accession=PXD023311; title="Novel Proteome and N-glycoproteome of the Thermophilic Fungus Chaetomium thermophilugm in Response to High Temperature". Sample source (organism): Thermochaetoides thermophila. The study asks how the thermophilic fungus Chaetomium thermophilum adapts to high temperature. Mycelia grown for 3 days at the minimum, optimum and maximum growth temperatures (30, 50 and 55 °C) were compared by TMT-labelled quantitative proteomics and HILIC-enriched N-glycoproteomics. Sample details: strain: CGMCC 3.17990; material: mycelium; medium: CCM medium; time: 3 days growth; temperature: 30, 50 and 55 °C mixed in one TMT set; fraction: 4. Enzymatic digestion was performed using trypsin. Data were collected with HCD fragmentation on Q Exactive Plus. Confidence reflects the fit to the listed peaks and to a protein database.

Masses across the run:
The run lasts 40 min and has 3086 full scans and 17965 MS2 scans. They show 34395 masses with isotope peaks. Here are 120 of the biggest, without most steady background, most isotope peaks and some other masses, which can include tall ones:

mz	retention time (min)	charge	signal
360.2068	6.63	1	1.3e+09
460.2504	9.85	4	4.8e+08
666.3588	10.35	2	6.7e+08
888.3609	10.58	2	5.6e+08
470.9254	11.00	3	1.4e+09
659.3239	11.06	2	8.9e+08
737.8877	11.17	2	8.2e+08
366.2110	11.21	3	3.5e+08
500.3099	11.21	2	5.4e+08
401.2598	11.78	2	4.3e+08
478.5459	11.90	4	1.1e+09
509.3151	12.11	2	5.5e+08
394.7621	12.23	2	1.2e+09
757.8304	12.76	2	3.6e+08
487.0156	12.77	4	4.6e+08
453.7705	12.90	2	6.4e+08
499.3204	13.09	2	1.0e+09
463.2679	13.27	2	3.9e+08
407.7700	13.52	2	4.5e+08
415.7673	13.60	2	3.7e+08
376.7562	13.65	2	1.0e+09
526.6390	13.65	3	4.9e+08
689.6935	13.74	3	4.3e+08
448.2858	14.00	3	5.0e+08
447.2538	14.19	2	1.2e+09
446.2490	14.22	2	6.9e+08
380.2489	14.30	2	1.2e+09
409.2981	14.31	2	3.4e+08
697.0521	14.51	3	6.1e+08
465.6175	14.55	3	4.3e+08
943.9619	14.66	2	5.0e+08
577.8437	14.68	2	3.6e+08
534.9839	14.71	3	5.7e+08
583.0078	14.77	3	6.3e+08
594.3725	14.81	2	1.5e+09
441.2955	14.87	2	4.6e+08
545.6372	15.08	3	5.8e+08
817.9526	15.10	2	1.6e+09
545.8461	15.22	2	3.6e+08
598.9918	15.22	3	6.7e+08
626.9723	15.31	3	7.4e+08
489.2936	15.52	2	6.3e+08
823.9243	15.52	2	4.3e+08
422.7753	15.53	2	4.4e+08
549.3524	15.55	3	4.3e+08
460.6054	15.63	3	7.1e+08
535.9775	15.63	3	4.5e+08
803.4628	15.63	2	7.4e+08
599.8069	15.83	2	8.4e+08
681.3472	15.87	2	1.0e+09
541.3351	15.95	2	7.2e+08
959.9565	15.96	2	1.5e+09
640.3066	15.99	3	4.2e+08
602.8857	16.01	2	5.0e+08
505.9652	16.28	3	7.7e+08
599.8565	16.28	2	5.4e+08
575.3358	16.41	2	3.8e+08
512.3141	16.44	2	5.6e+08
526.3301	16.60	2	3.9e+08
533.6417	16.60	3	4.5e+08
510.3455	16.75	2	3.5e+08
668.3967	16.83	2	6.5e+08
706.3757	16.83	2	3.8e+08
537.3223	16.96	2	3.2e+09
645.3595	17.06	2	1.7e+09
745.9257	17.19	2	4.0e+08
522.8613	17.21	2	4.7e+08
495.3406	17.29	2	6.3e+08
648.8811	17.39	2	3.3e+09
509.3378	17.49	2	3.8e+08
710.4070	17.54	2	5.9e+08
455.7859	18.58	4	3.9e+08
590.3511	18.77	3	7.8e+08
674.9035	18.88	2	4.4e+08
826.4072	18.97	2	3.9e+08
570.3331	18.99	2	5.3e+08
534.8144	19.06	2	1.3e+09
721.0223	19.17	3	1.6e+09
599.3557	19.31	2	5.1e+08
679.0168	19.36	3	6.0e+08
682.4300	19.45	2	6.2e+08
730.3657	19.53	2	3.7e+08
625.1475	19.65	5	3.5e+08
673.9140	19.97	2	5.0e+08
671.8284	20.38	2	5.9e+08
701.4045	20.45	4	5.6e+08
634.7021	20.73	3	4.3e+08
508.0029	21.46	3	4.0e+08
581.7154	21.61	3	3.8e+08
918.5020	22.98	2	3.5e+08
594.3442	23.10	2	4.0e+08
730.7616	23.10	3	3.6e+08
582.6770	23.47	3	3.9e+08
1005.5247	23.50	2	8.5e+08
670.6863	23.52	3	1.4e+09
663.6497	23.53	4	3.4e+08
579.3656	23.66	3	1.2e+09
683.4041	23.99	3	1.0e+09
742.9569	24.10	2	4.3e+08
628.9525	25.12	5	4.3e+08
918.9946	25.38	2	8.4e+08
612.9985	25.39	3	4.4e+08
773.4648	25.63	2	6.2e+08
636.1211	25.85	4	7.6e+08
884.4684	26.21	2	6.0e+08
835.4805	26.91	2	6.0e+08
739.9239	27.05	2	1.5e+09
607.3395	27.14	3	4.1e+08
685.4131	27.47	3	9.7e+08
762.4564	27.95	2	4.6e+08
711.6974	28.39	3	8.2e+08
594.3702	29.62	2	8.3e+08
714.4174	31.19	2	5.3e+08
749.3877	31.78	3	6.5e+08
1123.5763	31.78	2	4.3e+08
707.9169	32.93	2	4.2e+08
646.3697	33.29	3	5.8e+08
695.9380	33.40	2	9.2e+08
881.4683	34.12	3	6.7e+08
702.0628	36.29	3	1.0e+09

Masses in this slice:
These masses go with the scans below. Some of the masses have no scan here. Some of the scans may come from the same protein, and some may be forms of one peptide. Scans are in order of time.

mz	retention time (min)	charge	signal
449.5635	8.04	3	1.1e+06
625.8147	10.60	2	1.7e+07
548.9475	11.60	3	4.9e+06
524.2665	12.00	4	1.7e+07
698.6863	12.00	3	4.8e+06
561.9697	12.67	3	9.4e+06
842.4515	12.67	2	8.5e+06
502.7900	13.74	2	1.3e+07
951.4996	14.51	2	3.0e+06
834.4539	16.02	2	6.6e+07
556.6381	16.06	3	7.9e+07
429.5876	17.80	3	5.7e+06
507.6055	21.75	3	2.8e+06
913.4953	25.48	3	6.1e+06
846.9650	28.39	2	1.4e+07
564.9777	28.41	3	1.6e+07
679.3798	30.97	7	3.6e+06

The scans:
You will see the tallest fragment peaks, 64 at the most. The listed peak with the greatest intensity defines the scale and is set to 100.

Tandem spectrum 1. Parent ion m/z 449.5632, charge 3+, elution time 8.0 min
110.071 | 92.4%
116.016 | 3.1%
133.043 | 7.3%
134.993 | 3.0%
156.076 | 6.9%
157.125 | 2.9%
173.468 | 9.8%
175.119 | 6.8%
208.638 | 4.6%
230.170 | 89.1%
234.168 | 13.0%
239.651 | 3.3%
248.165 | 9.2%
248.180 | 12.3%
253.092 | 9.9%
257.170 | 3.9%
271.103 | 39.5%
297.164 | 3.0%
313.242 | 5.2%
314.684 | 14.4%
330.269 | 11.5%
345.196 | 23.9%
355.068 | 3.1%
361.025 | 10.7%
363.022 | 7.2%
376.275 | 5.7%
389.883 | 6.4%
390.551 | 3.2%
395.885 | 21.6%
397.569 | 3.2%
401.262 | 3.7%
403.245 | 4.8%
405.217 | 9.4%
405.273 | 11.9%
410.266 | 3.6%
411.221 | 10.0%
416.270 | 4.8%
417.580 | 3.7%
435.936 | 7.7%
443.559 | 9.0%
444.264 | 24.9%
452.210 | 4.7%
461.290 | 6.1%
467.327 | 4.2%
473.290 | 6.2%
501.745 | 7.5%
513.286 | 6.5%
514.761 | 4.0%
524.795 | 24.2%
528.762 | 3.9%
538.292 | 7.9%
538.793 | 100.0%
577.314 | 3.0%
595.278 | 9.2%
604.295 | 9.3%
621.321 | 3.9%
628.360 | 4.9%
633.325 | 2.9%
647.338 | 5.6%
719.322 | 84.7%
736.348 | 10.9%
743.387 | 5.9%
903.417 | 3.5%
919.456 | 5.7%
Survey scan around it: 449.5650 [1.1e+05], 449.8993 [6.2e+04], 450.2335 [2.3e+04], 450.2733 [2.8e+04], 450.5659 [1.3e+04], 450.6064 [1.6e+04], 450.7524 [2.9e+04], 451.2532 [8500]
Call: (tmt)-DVC(cam)DK(tmt)HD
Reliability: good, 95%
From: coproporphyrinogen oxidase (CTHT_0005000, G0RY10, Chaetomium thermophilum)
Matched peaks: 110.071 = H immonium | 133.043 = C(cam) immonium | 230.170 = whole tag | 253.092 = y2-H2O | 271.103 = y2 | 314.684 = y3++ | 345.196 = b1 | 416.270 = a2 | 443.559 = precursor-H2O+++ | 444.264 = b2 | 452.210 = y5++ | 473.290 = internal DK(tmt) | 501.745 = y6++ | 538.793 = b5++ | 604.295 = b3 | 628.360 = y3 | 633.325 = internal C(cam)DK(tmt) | 719.322 = b4 | 743.387 = y4 | 903.417 = y5

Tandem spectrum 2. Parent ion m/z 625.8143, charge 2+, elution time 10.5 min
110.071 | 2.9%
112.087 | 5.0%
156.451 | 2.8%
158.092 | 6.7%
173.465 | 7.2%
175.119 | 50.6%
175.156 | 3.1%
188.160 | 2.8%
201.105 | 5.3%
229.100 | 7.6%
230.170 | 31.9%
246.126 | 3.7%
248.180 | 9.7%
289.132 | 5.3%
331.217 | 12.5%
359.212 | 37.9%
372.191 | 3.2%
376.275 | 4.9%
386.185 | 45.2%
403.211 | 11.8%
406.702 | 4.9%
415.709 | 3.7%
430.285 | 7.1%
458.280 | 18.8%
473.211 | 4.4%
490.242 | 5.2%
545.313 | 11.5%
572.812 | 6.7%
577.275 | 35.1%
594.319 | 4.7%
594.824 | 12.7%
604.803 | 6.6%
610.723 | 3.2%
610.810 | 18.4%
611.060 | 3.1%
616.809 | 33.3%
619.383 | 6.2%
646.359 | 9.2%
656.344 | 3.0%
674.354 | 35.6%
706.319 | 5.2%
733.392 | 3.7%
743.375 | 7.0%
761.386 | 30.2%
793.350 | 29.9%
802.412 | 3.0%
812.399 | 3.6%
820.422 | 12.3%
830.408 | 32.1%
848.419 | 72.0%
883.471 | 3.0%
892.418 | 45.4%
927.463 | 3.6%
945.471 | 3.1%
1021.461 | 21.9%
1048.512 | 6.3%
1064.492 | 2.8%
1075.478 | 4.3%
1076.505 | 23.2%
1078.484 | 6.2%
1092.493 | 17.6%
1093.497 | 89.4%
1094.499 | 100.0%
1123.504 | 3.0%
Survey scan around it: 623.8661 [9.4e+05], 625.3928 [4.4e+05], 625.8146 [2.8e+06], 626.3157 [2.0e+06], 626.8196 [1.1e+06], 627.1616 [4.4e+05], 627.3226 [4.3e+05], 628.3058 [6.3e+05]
Call: (tmt)-EVSESSPMR
Reliability: firm, 99%
From: coproporphyrinogen oxidase (CTHT_0005000, G0RY10, Chaetomium thermophilum)
Matched peaks: 112.087 = R-NH3 immonium | 158.092 = y1-NH3 | 175.119 = y1 | 201.105 = internal PM-CO | 229.100 = internal PM | 230.170 = whole tag | 289.132 = y2-NH3 | 331.217 = a1 | 359.212 = b1 | 386.185 = y3-NH3 | 403.211 = y3 | 430.285 = a2 | 458.280 = b2 | 490.242 = y4 | 545.313 = b3 | 577.275 = y5 | 616.809 = precursor-H2O++ | 646.359 = a4 | 656.344 = b4-H2O | 674.354 = b4 | 706.319 = y6 | 733.392 = a5 | 743.375 = b5-H2O | 761.386 = b5 | 793.350 = y7 | 820.422 = a6 | 830.408 = b6-H2O | 848.419 = b6 | 892.418 = y8 | 927.463 = b7-H2O | 945.471 = b7 | 1048.512 = a8 | 1076.505 = b8

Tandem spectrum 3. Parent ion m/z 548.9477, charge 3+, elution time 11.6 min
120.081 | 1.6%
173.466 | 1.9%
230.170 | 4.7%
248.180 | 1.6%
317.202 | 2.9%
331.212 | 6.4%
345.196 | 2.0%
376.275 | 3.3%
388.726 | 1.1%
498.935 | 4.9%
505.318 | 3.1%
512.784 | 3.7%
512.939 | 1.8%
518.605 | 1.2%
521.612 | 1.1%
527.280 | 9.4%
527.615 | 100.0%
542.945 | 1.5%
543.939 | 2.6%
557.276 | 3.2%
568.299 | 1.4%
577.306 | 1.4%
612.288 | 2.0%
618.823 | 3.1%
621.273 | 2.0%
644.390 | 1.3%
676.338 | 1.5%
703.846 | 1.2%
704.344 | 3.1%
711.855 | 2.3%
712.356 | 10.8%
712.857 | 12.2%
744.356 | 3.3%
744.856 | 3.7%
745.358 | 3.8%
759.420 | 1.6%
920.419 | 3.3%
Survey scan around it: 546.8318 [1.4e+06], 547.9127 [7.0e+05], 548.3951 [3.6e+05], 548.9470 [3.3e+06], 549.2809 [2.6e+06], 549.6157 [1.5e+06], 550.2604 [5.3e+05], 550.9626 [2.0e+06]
Call: (tmt)-DM(ox)EFTDREK(tmt)
Reliability: firm, 99%
From: coproporphyrinogen oxidase (CTHT_0005000, G0RY10, Chaetomium thermophilum)
Matched peaks: 120.081 = F immonium | 230.170 = whole tag | 317.202 = a1 | 331.212 = y3++ | 345.196 = b1 | 376.275 = y1 | 388.726 = y4++ | 505.318 = y2 | 512.784 = y6++ | 527.615 = precursor-CH4SO+++ | 542.945 = precursor-H2O+++ | 557.276 = b3-CH4SO | 568.299 = y7-H2O++ | 577.306 = y7++ | 621.273 = b3 | 644.390 = y3-NH3 | 704.344 = b4-CH4SO | 759.420 = y4-NH3 | 920.419 = b6-CH4SO

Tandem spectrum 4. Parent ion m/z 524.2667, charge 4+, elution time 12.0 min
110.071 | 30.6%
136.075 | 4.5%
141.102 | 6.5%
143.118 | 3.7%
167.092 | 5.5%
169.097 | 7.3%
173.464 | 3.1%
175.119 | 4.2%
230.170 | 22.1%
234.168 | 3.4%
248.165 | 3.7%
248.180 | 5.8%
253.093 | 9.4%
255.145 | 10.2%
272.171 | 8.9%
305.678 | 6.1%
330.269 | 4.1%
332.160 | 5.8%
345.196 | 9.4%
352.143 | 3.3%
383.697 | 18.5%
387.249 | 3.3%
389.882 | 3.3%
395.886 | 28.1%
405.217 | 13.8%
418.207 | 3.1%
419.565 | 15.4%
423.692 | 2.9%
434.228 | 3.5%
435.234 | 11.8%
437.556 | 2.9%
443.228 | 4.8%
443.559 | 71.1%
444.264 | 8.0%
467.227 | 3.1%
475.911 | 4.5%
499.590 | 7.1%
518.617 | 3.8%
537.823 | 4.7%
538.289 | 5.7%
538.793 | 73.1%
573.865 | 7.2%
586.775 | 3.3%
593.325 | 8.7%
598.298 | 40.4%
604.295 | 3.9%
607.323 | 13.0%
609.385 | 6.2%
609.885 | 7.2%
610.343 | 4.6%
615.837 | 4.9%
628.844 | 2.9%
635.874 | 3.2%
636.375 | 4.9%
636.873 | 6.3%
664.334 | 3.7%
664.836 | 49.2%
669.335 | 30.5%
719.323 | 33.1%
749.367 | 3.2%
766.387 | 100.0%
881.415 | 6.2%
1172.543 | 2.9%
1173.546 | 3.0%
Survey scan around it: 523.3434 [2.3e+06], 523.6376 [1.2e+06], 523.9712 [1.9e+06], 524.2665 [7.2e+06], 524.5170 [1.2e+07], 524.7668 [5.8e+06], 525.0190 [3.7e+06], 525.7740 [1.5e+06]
Compared with scan 1, the neutral mass is about 747.37 Da heavier. Recurring here: that scan's b1, b2, b3, b4 and b5++.
Call: (tmt)-DVC(cam)DK(tmt)HDPAYYPR
Reliability: firm, 99%
From: coproporphyrinogen oxidase (CTHT_0005000, G0RY10, Chaetomium thermophilum)
Matched peaks: 110.071 = H immonium | 136.075 = Y immonium | 141.102 = internal PA-CO | 169.097 = internal PA | 175.119 = y1 | 230.170 = whole tag | 253.093 = internal HD | 255.145 = y2-NH3 | 272.171 = y2 | 332.160 = internal PAY | 345.196 = b1 | 383.697 = y6++ | 405.217 = b6+++ | 418.207 = y3-NH3 | 435.234 = y3 | 443.559 = b7+++ | 444.264 = b2 | 475.911 = b8+++ | 499.590 = b9+++ | 538.793 = b5++ | 598.298 = y4 | 604.295 = b3 | 607.323 = b6++ | 664.836 = b7++ | 669.335 = y5 | 719.323 = b4 | 749.367 = y6-NH3 | 766.387 = y6 | 881.415 = y7

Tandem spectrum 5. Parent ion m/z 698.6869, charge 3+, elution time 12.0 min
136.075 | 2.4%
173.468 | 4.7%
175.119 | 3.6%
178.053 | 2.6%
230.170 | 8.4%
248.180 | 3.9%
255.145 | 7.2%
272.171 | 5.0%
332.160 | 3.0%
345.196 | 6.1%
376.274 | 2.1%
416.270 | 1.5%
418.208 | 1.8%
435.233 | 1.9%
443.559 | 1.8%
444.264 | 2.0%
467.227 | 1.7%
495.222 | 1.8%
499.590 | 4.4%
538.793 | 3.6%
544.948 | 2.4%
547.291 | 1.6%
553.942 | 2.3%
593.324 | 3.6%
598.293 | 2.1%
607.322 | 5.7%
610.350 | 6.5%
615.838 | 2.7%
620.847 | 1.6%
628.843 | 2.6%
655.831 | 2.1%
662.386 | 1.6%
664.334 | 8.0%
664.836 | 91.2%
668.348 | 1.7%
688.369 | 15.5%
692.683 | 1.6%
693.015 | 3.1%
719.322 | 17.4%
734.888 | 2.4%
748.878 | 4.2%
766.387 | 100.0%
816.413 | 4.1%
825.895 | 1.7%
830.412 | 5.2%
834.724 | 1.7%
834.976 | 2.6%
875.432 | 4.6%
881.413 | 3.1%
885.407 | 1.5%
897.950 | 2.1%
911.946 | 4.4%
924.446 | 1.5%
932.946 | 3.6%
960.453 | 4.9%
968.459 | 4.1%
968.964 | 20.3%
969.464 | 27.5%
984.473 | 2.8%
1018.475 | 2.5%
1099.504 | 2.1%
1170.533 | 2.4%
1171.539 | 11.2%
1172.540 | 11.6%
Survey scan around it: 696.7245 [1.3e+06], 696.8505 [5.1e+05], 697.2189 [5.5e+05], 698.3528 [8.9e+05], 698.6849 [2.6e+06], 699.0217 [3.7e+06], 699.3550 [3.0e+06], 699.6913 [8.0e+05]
The same neutral mass as scan 4, in a different charge state and at about the same time. Shared peaks include that scan's b6++, b7++, y1, y2, y3, y4, y6 and y7.
Call: (tmt)-DVC(cam)DK(tmt)HDPAYYPR
Reliability: firm, 99%
From: coproporphyrinogen oxidase (CTHT_0005000, G0RY10, Chaetomium thermophilum)
Matched peaks: 136.075 = Y immonium | 175.119 = y1 | 230.170 = whole tag | 255.145 = y2-NH3 | 272.171 = y2 | 332.160 = internal PAY | 345.196 = b1 | 416.270 = a2 | 418.208 = y3-NH3 | 435.233 = y3 | 444.264 = b2 | 495.222 = internal PAYY | 538.793 = b5++ | 598.293 = y4 | 607.322 = b6++ | 610.350 = internal DK(tmt)H | 655.831 = b7-H2O++ | 664.836 = b7++ | 688.369 = y9++ | 692.683 = precursor-H2O+++ | 693.015 = precursor-NH3+++ | 719.322 = b4 | 748.878 = b9++ | 766.387 = y6 | 825.895 = y11++ | 830.412 = b10++ | 875.432 = y12++ | 881.413 = y7 | 911.946 = b11++ | 1018.475 = y8

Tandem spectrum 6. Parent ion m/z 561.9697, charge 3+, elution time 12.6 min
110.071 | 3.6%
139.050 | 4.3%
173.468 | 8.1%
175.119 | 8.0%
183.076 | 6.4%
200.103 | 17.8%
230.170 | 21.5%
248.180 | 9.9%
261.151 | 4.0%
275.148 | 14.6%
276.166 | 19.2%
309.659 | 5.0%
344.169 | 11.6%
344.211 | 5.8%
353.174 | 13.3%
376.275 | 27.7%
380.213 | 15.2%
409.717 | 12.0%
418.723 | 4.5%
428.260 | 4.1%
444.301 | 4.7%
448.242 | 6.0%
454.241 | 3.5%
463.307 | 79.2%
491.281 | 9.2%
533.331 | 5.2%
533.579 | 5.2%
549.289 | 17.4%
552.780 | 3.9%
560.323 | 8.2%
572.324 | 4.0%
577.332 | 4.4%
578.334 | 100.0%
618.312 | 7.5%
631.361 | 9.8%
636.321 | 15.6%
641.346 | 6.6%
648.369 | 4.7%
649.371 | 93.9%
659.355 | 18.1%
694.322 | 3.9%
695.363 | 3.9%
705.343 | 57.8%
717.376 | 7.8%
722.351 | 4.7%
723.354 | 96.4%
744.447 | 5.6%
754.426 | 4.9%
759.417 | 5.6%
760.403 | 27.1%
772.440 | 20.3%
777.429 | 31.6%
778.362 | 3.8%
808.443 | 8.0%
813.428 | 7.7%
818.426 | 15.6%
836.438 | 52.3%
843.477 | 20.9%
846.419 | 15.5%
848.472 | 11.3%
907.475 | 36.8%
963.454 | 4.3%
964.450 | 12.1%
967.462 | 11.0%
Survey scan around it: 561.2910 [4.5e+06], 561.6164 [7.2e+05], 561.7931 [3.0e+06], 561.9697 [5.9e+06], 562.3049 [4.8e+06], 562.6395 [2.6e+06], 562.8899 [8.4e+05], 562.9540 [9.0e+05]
Call: (tmt)-M(ox)ATSSLAQADSK(tmt)
Reliability: firm, 99%
From: coproporphyrinogen oxidase (CTHT_0005000, G0RY10, Chaetomium thermophilum)
Matched peaks: 200.103 = internal AQ | 230.170 = whole tag | 376.275 = y1 | 380.213 = y5-H2O++ | 448.242 = b2 | 463.307 = y2 | 549.289 = b3 | 560.323 = y3-H2O | 572.324 = b4-CH4SO | 578.334 = y3 | 618.312 = b4-H2O | 631.361 = y4-H2O | 636.321 = b4 | 649.371 = y4 | 659.355 = b5-CH4SO | 695.363 = a5 | 705.343 = b5-H2O | 723.354 = b5 | 759.417 = y5-H2O | 760.403 = y5-NH3 | 772.440 = b6-CH4SO | 777.429 = y5 | 808.443 = a6 | 818.426 = b6-H2O | 836.438 = b6 | 843.477 = b7-CH4SO | 848.472 = y6 | 907.475 = b7

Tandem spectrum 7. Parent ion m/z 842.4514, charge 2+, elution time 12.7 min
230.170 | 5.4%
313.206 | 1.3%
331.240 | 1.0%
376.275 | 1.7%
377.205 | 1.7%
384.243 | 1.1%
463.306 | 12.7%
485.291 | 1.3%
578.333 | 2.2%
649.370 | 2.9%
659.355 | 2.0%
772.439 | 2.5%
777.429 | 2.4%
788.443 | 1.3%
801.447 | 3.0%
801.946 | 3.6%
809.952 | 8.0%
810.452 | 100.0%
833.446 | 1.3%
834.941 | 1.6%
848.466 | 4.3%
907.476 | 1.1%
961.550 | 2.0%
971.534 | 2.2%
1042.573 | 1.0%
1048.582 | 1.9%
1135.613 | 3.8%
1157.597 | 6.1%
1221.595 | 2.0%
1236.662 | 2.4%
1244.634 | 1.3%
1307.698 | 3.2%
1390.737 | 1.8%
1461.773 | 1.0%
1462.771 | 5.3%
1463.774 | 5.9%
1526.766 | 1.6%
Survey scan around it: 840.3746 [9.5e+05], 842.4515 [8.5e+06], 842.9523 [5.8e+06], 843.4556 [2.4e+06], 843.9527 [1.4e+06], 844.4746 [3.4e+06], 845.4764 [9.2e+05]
Same neutral mass as scan 6, in a different charge state and at about the same time. The peaks in common include scan 6's b7, y1, y2, y3, y4, y5 and y6.
Call: (tmt)-M(ox)ATSSLAQADSK(tmt)
Reliability: firm, 99%
From: coproporphyrinogen oxidase (CTHT_0005000, G0RY10, Chaetomium thermophilum)
Matched peaks: 230.170 = whole tag | 376.275 = y1 | 377.205 = b1 | 384.243 = b2-CH4SO | 463.306 = y2 | 485.291 = b3-CH4SO | 578.333 = y3 | 649.370 = y4 | 659.355 = b5-CH4SO | 772.439 = b6-CH4SO | 777.429 = y5 | 810.452 = precursor-CH4SO++ | 833.446 = precursor-H2O++ | 848.466 = y6 | 907.476 = b7 | 961.550 = y7 | 971.534 = b8-CH4SO | 1042.573 = b9-CH4SO | 1048.582 = y8 | 1135.613 = y9 | 1157.597 = b10-CH4SO | 1221.595 = b10 | 1236.662 = y10 | 1244.634 = b11-CH4SO | 1307.698 = y11

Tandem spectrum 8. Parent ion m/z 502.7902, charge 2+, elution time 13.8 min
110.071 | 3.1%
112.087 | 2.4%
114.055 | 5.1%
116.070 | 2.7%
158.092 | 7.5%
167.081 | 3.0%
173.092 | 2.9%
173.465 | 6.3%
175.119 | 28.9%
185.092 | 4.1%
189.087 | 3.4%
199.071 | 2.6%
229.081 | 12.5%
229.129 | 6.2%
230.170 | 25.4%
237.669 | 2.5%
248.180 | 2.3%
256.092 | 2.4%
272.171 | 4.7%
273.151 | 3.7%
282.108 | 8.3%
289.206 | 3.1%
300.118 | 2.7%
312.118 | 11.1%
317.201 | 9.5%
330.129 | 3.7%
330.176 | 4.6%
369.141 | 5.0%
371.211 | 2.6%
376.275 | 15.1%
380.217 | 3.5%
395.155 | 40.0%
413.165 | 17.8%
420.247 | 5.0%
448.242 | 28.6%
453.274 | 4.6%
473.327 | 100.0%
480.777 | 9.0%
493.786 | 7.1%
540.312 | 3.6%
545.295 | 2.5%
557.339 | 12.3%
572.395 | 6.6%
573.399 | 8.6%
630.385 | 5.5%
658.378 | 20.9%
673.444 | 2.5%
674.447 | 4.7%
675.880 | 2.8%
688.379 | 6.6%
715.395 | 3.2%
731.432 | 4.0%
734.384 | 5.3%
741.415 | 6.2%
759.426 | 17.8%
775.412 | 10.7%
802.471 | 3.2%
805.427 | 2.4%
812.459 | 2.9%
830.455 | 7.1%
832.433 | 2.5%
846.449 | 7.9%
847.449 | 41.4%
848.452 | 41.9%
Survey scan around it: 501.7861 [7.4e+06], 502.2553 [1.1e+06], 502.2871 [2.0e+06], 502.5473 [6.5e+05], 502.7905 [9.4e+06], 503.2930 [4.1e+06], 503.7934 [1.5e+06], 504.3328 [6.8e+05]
Call: (tmt)-SMPLTAR
Reliability: firm, 99%
From: coproporphyrinogen oxidase (CTHT_0005000, G0RY10, Chaetomium thermophilum)
Matched peaks: 112.087 = R-NH3 immonium | 158.092 = y1-NH3 | 175.119 = y1 | 229.129 = y2-NH3 | 230.170 = whole tag | 289.206 = a1 | 317.201 = b1 | 330.176 = y3-NH3 | 420.247 = a2 | 448.242 = b2 | 493.786 = precursor-H2O++ | 540.312 = y5-NH3 | 545.295 = b3 | 557.339 = y5 | 630.385 = a4 | 658.378 = b4 | 688.379 = y6 | 731.432 = a5 | 741.415 = b5-H2O | 759.426 = b5 | 802.471 = a6 | 812.459 = b6-H2O | 830.455 = b6

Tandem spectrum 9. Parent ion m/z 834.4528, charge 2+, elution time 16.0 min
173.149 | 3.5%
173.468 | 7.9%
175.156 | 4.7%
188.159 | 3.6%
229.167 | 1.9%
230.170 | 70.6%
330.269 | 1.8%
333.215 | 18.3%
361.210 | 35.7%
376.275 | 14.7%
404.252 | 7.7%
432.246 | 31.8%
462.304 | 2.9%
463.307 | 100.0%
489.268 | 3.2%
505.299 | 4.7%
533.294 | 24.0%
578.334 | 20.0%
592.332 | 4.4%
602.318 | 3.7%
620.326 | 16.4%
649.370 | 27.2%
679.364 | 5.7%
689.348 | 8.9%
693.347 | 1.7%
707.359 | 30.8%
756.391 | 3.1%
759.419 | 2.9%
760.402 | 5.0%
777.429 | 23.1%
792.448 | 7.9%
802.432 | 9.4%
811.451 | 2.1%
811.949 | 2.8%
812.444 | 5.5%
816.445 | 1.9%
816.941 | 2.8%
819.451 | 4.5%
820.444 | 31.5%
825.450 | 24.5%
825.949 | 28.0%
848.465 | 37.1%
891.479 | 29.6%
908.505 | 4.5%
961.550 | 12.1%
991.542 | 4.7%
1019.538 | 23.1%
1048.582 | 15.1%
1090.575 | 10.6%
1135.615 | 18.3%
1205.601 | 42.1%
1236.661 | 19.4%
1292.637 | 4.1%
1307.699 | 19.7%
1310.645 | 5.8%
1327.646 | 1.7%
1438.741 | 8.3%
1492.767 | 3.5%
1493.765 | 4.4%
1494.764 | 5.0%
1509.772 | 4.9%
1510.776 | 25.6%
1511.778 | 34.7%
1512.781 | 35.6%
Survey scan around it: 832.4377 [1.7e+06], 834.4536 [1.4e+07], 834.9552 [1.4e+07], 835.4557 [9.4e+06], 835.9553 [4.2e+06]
Relative to scan 6, this peptide measures about 16.00 Da lighter. Shared peaks include scan 6's y1, y2, y3, y4, y5 and y6. Moved by the same mass: that scan's b2 to 432.246, b3 to 533.294, b4 to 620.326, b5 to 707.359, b6 to 820.444.
Call: (tmt)-MATSSLAQADSK(tmt)
Reliability: firm, 99%
From: coproporphyrinogen oxidase (CTHT_0005000, G0RY10, Chaetomium thermophilum)
Matched peaks: 230.170 = whole tag | 333.215 = a1 | 361.210 = b1 | 376.275 = y1 | 404.252 = a2 | 432.246 = b2 | 463.307 = y2 | 505.299 = a3 | 533.294 = b3 | 578.334 = y3 | 592.332 = a4 | 602.318 = b4-H2O | 620.326 = b4 | 649.370 = y4 | 679.364 = a5 | 689.348 = b5-H2O | 707.359 = b5 | 759.419 = y5-H2O | 760.402 = y5-NH3 | 777.429 = y5 | 792.448 = a6 | 802.432 = b6-H2O | 820.444 = b6 | 825.450 = precursor-H2O++ | 825.949 = precursor-NH3++ | 848.465 = y6 | 891.479 = b7 | 961.550 = y7 | 991.542 = a8 | 1019.538 = b8 | 1048.582 = y8 | 1090.575 = b9 | 1135.615 = y9 | 1205.601 = b10 | 1236.661 = y10 | 1292.637 = b11 | 1307.699 = y11

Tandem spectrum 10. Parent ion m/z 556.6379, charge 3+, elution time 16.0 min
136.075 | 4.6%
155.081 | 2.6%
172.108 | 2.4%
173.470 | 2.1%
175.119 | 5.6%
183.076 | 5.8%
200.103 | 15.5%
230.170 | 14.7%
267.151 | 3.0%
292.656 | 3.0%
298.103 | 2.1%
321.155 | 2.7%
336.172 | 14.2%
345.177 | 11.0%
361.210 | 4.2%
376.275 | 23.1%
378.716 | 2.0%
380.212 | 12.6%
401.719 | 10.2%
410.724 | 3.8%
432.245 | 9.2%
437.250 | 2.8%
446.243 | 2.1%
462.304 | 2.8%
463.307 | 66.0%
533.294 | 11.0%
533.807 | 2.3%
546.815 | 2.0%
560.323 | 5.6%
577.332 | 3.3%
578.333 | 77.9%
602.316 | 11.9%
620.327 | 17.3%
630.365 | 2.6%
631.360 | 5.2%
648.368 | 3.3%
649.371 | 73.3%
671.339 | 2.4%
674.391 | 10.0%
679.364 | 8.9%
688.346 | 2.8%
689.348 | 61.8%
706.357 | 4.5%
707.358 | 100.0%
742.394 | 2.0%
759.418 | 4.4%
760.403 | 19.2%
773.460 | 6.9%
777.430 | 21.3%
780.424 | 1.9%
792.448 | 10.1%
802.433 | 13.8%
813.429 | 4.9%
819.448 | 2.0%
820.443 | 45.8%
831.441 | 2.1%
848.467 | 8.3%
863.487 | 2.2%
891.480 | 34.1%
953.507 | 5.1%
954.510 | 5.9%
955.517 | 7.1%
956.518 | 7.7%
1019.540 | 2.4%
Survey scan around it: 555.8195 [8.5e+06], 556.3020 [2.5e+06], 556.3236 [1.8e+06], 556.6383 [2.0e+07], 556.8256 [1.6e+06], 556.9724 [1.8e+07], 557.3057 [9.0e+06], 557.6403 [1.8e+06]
Same neutral mass as scan 9, in a different charge state and at about the same time. Recurring here: scan 9's b7, b8, y1, y2, y3, y4, y5 and y6.
Call: (tmt)-MATSSLAQADSK(tmt)
Reliability: firm, 99%
From: coproporphyrinogen oxidase (CTHT_0005000, G0RY10, Chaetomium thermophilum)
Matched peaks: 172.108 = internal AQ-CO | 200.103 = internal AQ | 230.170 = whole tag | 361.210 = b1 | 376.275 = y1 | 380.212 = y5-H2O++ | 432.245 = b2 | 463.307 = y2 | 533.294 = b3 | 560.323 = y3-H2O | 578.333 = y3 | 602.316 = b4-H2O | 620.327 = b4 | 631.360 = y4-H2O | 649.371 = y4 | 679.364 = a5 | 689.348 = b5-H2O | 707.358 = b5 | 759.418 = y5-H2O | 760.403 = y5-NH3 | 777.430 = y5 | 792.448 = a6 | 802.433 = b6-H2O | 820.443 = b6 | 831.441 = y6-NH3 | 848.467 = y6 | 863.487 = a7 | 891.480 = b7 | 1019.540 = b8

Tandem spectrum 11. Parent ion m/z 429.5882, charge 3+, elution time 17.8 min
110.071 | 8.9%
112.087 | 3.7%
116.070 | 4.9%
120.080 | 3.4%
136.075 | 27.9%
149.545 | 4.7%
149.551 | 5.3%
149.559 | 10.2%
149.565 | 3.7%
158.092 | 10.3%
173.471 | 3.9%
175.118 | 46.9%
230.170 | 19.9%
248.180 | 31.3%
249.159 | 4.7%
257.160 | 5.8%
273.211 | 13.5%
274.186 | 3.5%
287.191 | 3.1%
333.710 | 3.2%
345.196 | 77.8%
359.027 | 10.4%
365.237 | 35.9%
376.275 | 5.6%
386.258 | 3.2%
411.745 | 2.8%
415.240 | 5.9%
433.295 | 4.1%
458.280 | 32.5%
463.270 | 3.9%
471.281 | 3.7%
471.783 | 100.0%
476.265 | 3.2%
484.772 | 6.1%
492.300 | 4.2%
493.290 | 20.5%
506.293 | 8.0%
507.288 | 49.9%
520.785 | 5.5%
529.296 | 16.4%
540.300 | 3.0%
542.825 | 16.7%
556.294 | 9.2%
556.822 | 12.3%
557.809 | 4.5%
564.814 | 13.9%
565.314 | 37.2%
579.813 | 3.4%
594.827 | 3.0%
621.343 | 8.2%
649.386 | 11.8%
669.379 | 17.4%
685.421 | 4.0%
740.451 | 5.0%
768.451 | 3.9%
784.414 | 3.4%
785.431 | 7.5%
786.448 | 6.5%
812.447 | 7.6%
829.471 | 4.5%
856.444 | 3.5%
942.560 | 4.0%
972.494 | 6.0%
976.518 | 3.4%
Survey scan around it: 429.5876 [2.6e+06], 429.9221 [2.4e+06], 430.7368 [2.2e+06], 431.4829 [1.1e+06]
Call: no peptide assigned

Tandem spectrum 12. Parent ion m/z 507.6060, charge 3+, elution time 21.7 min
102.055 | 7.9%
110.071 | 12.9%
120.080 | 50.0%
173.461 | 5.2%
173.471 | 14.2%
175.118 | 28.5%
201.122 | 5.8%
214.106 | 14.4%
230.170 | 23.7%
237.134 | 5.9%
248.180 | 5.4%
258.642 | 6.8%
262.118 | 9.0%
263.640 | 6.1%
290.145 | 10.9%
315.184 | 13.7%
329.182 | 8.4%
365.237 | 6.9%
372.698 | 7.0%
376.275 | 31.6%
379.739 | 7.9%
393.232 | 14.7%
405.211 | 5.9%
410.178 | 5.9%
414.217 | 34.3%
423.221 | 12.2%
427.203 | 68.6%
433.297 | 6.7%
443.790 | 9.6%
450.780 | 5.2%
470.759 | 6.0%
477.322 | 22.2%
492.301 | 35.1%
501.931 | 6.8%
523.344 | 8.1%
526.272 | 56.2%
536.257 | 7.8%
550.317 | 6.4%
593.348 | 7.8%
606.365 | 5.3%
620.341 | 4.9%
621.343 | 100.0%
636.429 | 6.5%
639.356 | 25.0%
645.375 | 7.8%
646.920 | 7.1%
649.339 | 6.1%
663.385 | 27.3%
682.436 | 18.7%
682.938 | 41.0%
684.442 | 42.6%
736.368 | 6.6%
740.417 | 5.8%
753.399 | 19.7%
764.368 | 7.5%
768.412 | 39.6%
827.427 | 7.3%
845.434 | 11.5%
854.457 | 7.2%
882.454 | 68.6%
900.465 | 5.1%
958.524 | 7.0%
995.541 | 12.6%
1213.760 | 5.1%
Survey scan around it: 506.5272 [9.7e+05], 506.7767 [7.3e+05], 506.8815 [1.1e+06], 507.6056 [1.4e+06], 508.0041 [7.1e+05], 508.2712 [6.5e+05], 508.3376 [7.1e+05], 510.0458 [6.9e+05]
Call: (tmt)-YVEFNLVHDR
Reliability: firm, 99%
From: coproporphyrinogen oxidase (CTHT_0005000, G0RY10, Chaetomium thermophilum)
Matched peaks: 102.055 = E immonium | 110.071 = H immonium | 120.080 = F immonium | 175.118 = y1 | 214.106 = y3++ | 230.170 = whole tag | 237.134 = internal VH | 262.118 = internal FN | 263.640 = y4++ | 290.145 = y2 | 365.237 = a1 | 393.232 = b1 | 410.178 = y3-NH3 | 427.203 = y3 | 492.301 = b2 | 501.931 = precursor-NH3+++ | 526.272 = y4 | 593.348 = a3 | 621.343 = b3 | 639.356 = y5 | 736.368 = y6-NH3 | 740.417 = a4 | 753.399 = y6 | 768.412 = b4 | 854.457 = a5 | 882.454 = b5 | 900.465 = y7 | 995.541 = b6

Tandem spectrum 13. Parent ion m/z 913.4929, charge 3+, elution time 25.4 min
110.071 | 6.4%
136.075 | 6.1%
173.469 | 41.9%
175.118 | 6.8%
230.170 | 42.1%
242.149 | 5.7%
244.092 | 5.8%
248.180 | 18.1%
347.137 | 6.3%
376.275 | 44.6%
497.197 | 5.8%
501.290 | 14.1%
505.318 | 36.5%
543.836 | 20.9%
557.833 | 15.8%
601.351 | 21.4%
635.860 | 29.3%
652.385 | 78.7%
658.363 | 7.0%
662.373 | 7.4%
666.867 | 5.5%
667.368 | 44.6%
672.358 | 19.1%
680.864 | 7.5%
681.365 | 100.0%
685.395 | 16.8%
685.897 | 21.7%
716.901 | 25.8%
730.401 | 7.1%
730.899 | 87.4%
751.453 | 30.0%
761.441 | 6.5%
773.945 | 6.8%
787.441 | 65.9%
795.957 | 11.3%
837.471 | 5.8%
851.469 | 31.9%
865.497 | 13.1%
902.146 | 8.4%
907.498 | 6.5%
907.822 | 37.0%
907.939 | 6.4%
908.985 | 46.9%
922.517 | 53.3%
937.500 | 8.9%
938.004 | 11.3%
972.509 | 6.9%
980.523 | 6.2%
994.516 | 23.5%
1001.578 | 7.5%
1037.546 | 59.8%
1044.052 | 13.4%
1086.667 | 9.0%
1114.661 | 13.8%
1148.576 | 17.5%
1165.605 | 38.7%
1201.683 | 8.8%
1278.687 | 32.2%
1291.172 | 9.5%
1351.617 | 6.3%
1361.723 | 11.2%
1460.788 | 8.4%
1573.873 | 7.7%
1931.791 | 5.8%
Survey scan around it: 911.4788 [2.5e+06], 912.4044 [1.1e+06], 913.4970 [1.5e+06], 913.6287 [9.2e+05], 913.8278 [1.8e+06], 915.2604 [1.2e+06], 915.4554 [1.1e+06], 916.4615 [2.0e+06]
Call: (tmt)-K(tmt)E(cam)GGGGISC(cam)VLQDGNVFEK(tmt)
Reliability: fair, 70%
From: coproporphyrinogen oxidase (CTHT_0005000, G0RY10, Chaetomium thermophilum), if the peptide is right
Matched peaks: 230.170 = whole tag | 242.149 = internal LQ | 244.092 = internal E(cam)G | 347.137 = internal SC(cam)V | 376.275 = y1 | 501.290 = b6++ | 505.318 = y2 | 557.833 = b7++ | 601.351 = b8++ | 652.385 = y3 | 672.358 = b9-H2O++ | 680.864 = y10-NH3++ | 681.365 = b9++ | 730.899 = b10++ | 751.453 = y4 | 787.441 = b11++ | 851.469 = b12++ | 865.497 = y5 | 907.498 = precursor-H2O+++ | 907.822 = precursor-NH3+++ | 908.985 = b13++ | 922.517 = y6 | 937.500 = b14++ | 938.004 = b14++ M+1 | 994.516 = b15++ | 1001.578 = b6 | 1037.546 = y7 | 1044.052 = b16++ | 1086.667 = a7 | 1114.661 = b7 | 1148.576 = y8-NH3 | 1165.605 = y8 | 1201.683 = b8 | 1278.687 = y9 | 1361.723 = b9 | 1460.788 = b10 | 1573.873 = b11

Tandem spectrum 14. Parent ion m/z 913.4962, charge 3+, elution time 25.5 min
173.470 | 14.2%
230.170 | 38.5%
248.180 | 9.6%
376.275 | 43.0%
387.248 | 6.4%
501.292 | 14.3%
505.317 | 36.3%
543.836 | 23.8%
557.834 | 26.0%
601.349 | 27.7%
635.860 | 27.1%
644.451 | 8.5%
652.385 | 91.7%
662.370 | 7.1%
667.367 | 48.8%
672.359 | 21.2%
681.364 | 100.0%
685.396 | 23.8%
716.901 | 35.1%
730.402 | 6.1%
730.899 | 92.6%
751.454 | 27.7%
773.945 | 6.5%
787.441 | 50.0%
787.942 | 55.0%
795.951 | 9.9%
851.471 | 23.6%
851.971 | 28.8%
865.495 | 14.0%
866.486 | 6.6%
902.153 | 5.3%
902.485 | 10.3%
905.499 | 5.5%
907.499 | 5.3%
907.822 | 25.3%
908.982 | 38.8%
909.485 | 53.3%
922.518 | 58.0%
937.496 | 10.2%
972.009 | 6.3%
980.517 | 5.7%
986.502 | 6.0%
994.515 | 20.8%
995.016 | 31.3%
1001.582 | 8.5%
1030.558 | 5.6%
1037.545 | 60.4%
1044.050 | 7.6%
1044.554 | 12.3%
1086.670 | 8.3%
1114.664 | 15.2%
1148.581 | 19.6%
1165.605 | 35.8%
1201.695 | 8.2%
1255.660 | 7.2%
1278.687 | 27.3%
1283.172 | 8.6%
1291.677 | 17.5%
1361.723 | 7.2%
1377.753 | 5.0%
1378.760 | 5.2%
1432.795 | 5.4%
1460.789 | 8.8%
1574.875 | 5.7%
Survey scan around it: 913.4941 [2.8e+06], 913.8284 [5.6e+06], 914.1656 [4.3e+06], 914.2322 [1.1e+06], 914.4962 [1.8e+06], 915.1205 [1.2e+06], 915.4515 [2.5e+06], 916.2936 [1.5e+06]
Call: (tmt)-K(tmt)E(cam)GGGGISC(cam)VLQDGNVFEK(tmt)
Reliability: fair, 70%
From: coproporphyrinogen oxidase (CTHT_0005000, G0RY10, Chaetomium thermophilum), if the peptide is right
Matched peaks: 230.170 = whole tag | 376.275 = y1 | 387.248 = b2++ | 501.292 = b6++ | 505.317 = y2 | 557.834 = b7++ | 601.349 = b8++ | 652.385 = y3 | 672.359 = b9-H2O++ | 681.364 = b9++ | 730.899 = b10++ | 751.454 = y4 | 787.441 = b11++ | 787.942 = b11++ M+1 | 851.471 = b12++ | 851.971 = b12++ M+1 | 865.495 = y5 | 905.499 = y6-NH3 | 907.499 = precursor-H2O+++ | 907.822 = precursor-NH3+++ | 908.982 = b13++ | 909.485 = b13++ M+1 | 922.518 = y6 | 937.496 = b14++ | 994.515 = b15++ | 995.016 = b15++ M+1 | 1001.582 = b6 | 1037.545 = y7 | 1044.050 = b16++ | 1044.554 = b16++ M+1 | 1086.670 = a7 | 1114.664 = b7 | 1148.581 = y8-NH3 | 1165.605 = y8 | 1201.695 = b8 | 1278.687 = y9 | 1361.723 = b9 | 1377.753 = y10 | 1378.760 = y10 M+1 | 1432.795 = a10 | 1460.789 = b10

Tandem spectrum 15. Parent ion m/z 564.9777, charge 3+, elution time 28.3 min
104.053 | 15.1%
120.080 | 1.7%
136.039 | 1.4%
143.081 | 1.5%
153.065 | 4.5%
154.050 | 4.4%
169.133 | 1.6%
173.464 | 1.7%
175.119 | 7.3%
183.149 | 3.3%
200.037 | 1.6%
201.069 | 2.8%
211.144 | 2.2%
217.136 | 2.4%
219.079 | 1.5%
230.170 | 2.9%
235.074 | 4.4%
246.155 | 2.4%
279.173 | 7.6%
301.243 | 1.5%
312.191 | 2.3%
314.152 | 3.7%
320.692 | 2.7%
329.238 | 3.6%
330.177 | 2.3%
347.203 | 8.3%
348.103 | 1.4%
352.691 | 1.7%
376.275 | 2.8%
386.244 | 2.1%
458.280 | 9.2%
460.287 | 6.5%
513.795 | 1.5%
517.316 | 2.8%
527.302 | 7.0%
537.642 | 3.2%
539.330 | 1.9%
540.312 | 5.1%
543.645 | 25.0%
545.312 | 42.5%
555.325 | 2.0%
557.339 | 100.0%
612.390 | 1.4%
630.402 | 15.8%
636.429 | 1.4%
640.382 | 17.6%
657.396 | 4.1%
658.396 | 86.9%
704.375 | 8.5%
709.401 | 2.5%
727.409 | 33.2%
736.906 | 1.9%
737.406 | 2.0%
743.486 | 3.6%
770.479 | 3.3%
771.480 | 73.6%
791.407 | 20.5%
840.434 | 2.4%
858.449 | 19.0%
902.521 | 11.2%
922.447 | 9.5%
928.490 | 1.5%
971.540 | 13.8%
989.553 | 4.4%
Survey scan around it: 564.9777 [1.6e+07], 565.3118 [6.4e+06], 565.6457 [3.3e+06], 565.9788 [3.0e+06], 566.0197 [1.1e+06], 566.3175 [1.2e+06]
Call: (tmt)-VESILMSM(ox)PLTAR
Reliability: firm, 99%
From: coproporphyrinogen oxidase (CTHT_0005000, G0RY10, Chaetomium thermophilum)
Matched peaks: 104.053 = M immonium | 175.119 = y1 | 183.149 = internal PL-CO | 201.069 = internal MS-H2O | 211.144 = internal PL | 219.079 = internal MS | 230.170 = whole tag | 235.074 = internal SM(ox) | 246.155 = y2 | 279.173 = y5++ | 301.243 = a1 | 312.191 = internal PLT | 320.692 = y6-CH4SO++ | 329.238 = b1 | 330.177 = y3-NH3 | 347.203 = y3 | 352.691 = y6++ | 458.280 = b2 | 460.287 = y4 | 517.316 = a3 | 527.302 = b3-H2O | 539.330 = y5-H2O | 540.312 = y5-NH3 | 543.645 = precursor-CH4SO+++ | 545.312 = b3 | 557.339 = y5 | 630.402 = a4 | 640.382 = b4-H2O | 658.396 = b4 | 704.375 = y6 | 727.409 = y7-CH4SO | 743.486 = a5 | 771.480 = b5 | 791.407 = y7 | 858.449 = y8-CH4SO | 902.521 = b6 | 922.447 = y8 | 971.540 = b7-H2O | 989.553 = b7

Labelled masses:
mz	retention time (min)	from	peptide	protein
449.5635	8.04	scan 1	(tmt)-DVC(cam)DK(tmt)HD	coproporphyrinogen oxidase (G0RY10)
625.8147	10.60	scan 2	(tmt)-EVSESSPMR	coproporphyrinogen oxidase (G0RY10)
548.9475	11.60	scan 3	(tmt)-DM(ox)EFTDREK(tmt)	coproporphyrinogen oxidase (G0RY10)
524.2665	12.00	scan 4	(tmt)-DVC(cam)DK(tmt)HDPAYYPR	coproporphyrinogen oxidase (G0RY10)
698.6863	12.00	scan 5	(tmt)-DVC(cam)DK(tmt)HDPAYYPR	coproporphyrinogen oxidase (G0RY10)
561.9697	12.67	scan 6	(tmt)-M(ox)ATSSLAQADSK(tmt)	coproporphyrinogen oxidase (G0RY10)
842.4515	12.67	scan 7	(tmt)-M(ox)ATSSLAQADSK(tmt)	coproporphyrinogen oxidase (G0RY10)
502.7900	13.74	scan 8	(tmt)-SMPLTAR	coproporphyrinogen oxidase (G0RY10)
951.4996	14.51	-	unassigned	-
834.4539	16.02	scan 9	(tmt)-MATSSLAQADSK(tmt)	coproporphyrinogen oxidase (G0RY10)
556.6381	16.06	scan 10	(tmt)-MATSSLAQADSK(tmt)	coproporphyrinogen oxidase (G0RY10)
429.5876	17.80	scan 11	unassigned	-
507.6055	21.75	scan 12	(tmt)-YVEFNLVHDR	coproporphyrinogen oxidase (G0RY10)
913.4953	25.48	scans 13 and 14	(tmt)-K(tmt)E(cam)GGGGISC(cam)VLQDGNVFEK(tmt) (uncertain)	coproporphyrinogen oxidase (G0RY10), if the peptide is right
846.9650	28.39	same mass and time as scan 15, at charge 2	(tmt)-VESILMSM(ox)PLTAR	coproporphyrinogen oxidase (G0RY10)
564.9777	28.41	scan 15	(tmt)-VESILMSM(ox)PLTAR	coproporphyrinogen oxidase (G0RY10)
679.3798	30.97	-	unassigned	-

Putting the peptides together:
- Scans 1, 2, 3, 4, 5, 6, 7, 8, 9, 10, 12 and 15: 8 peptides of coproporphyrinogen oxidase (CTHT_0005000, G0RY10, Chaetomium thermophilum). These scans cover residues 1-12, 17-25, 184-196, 258-266, 276-285 and 298-310 of its 337 residues. Scans 13 and 14 may belong here too.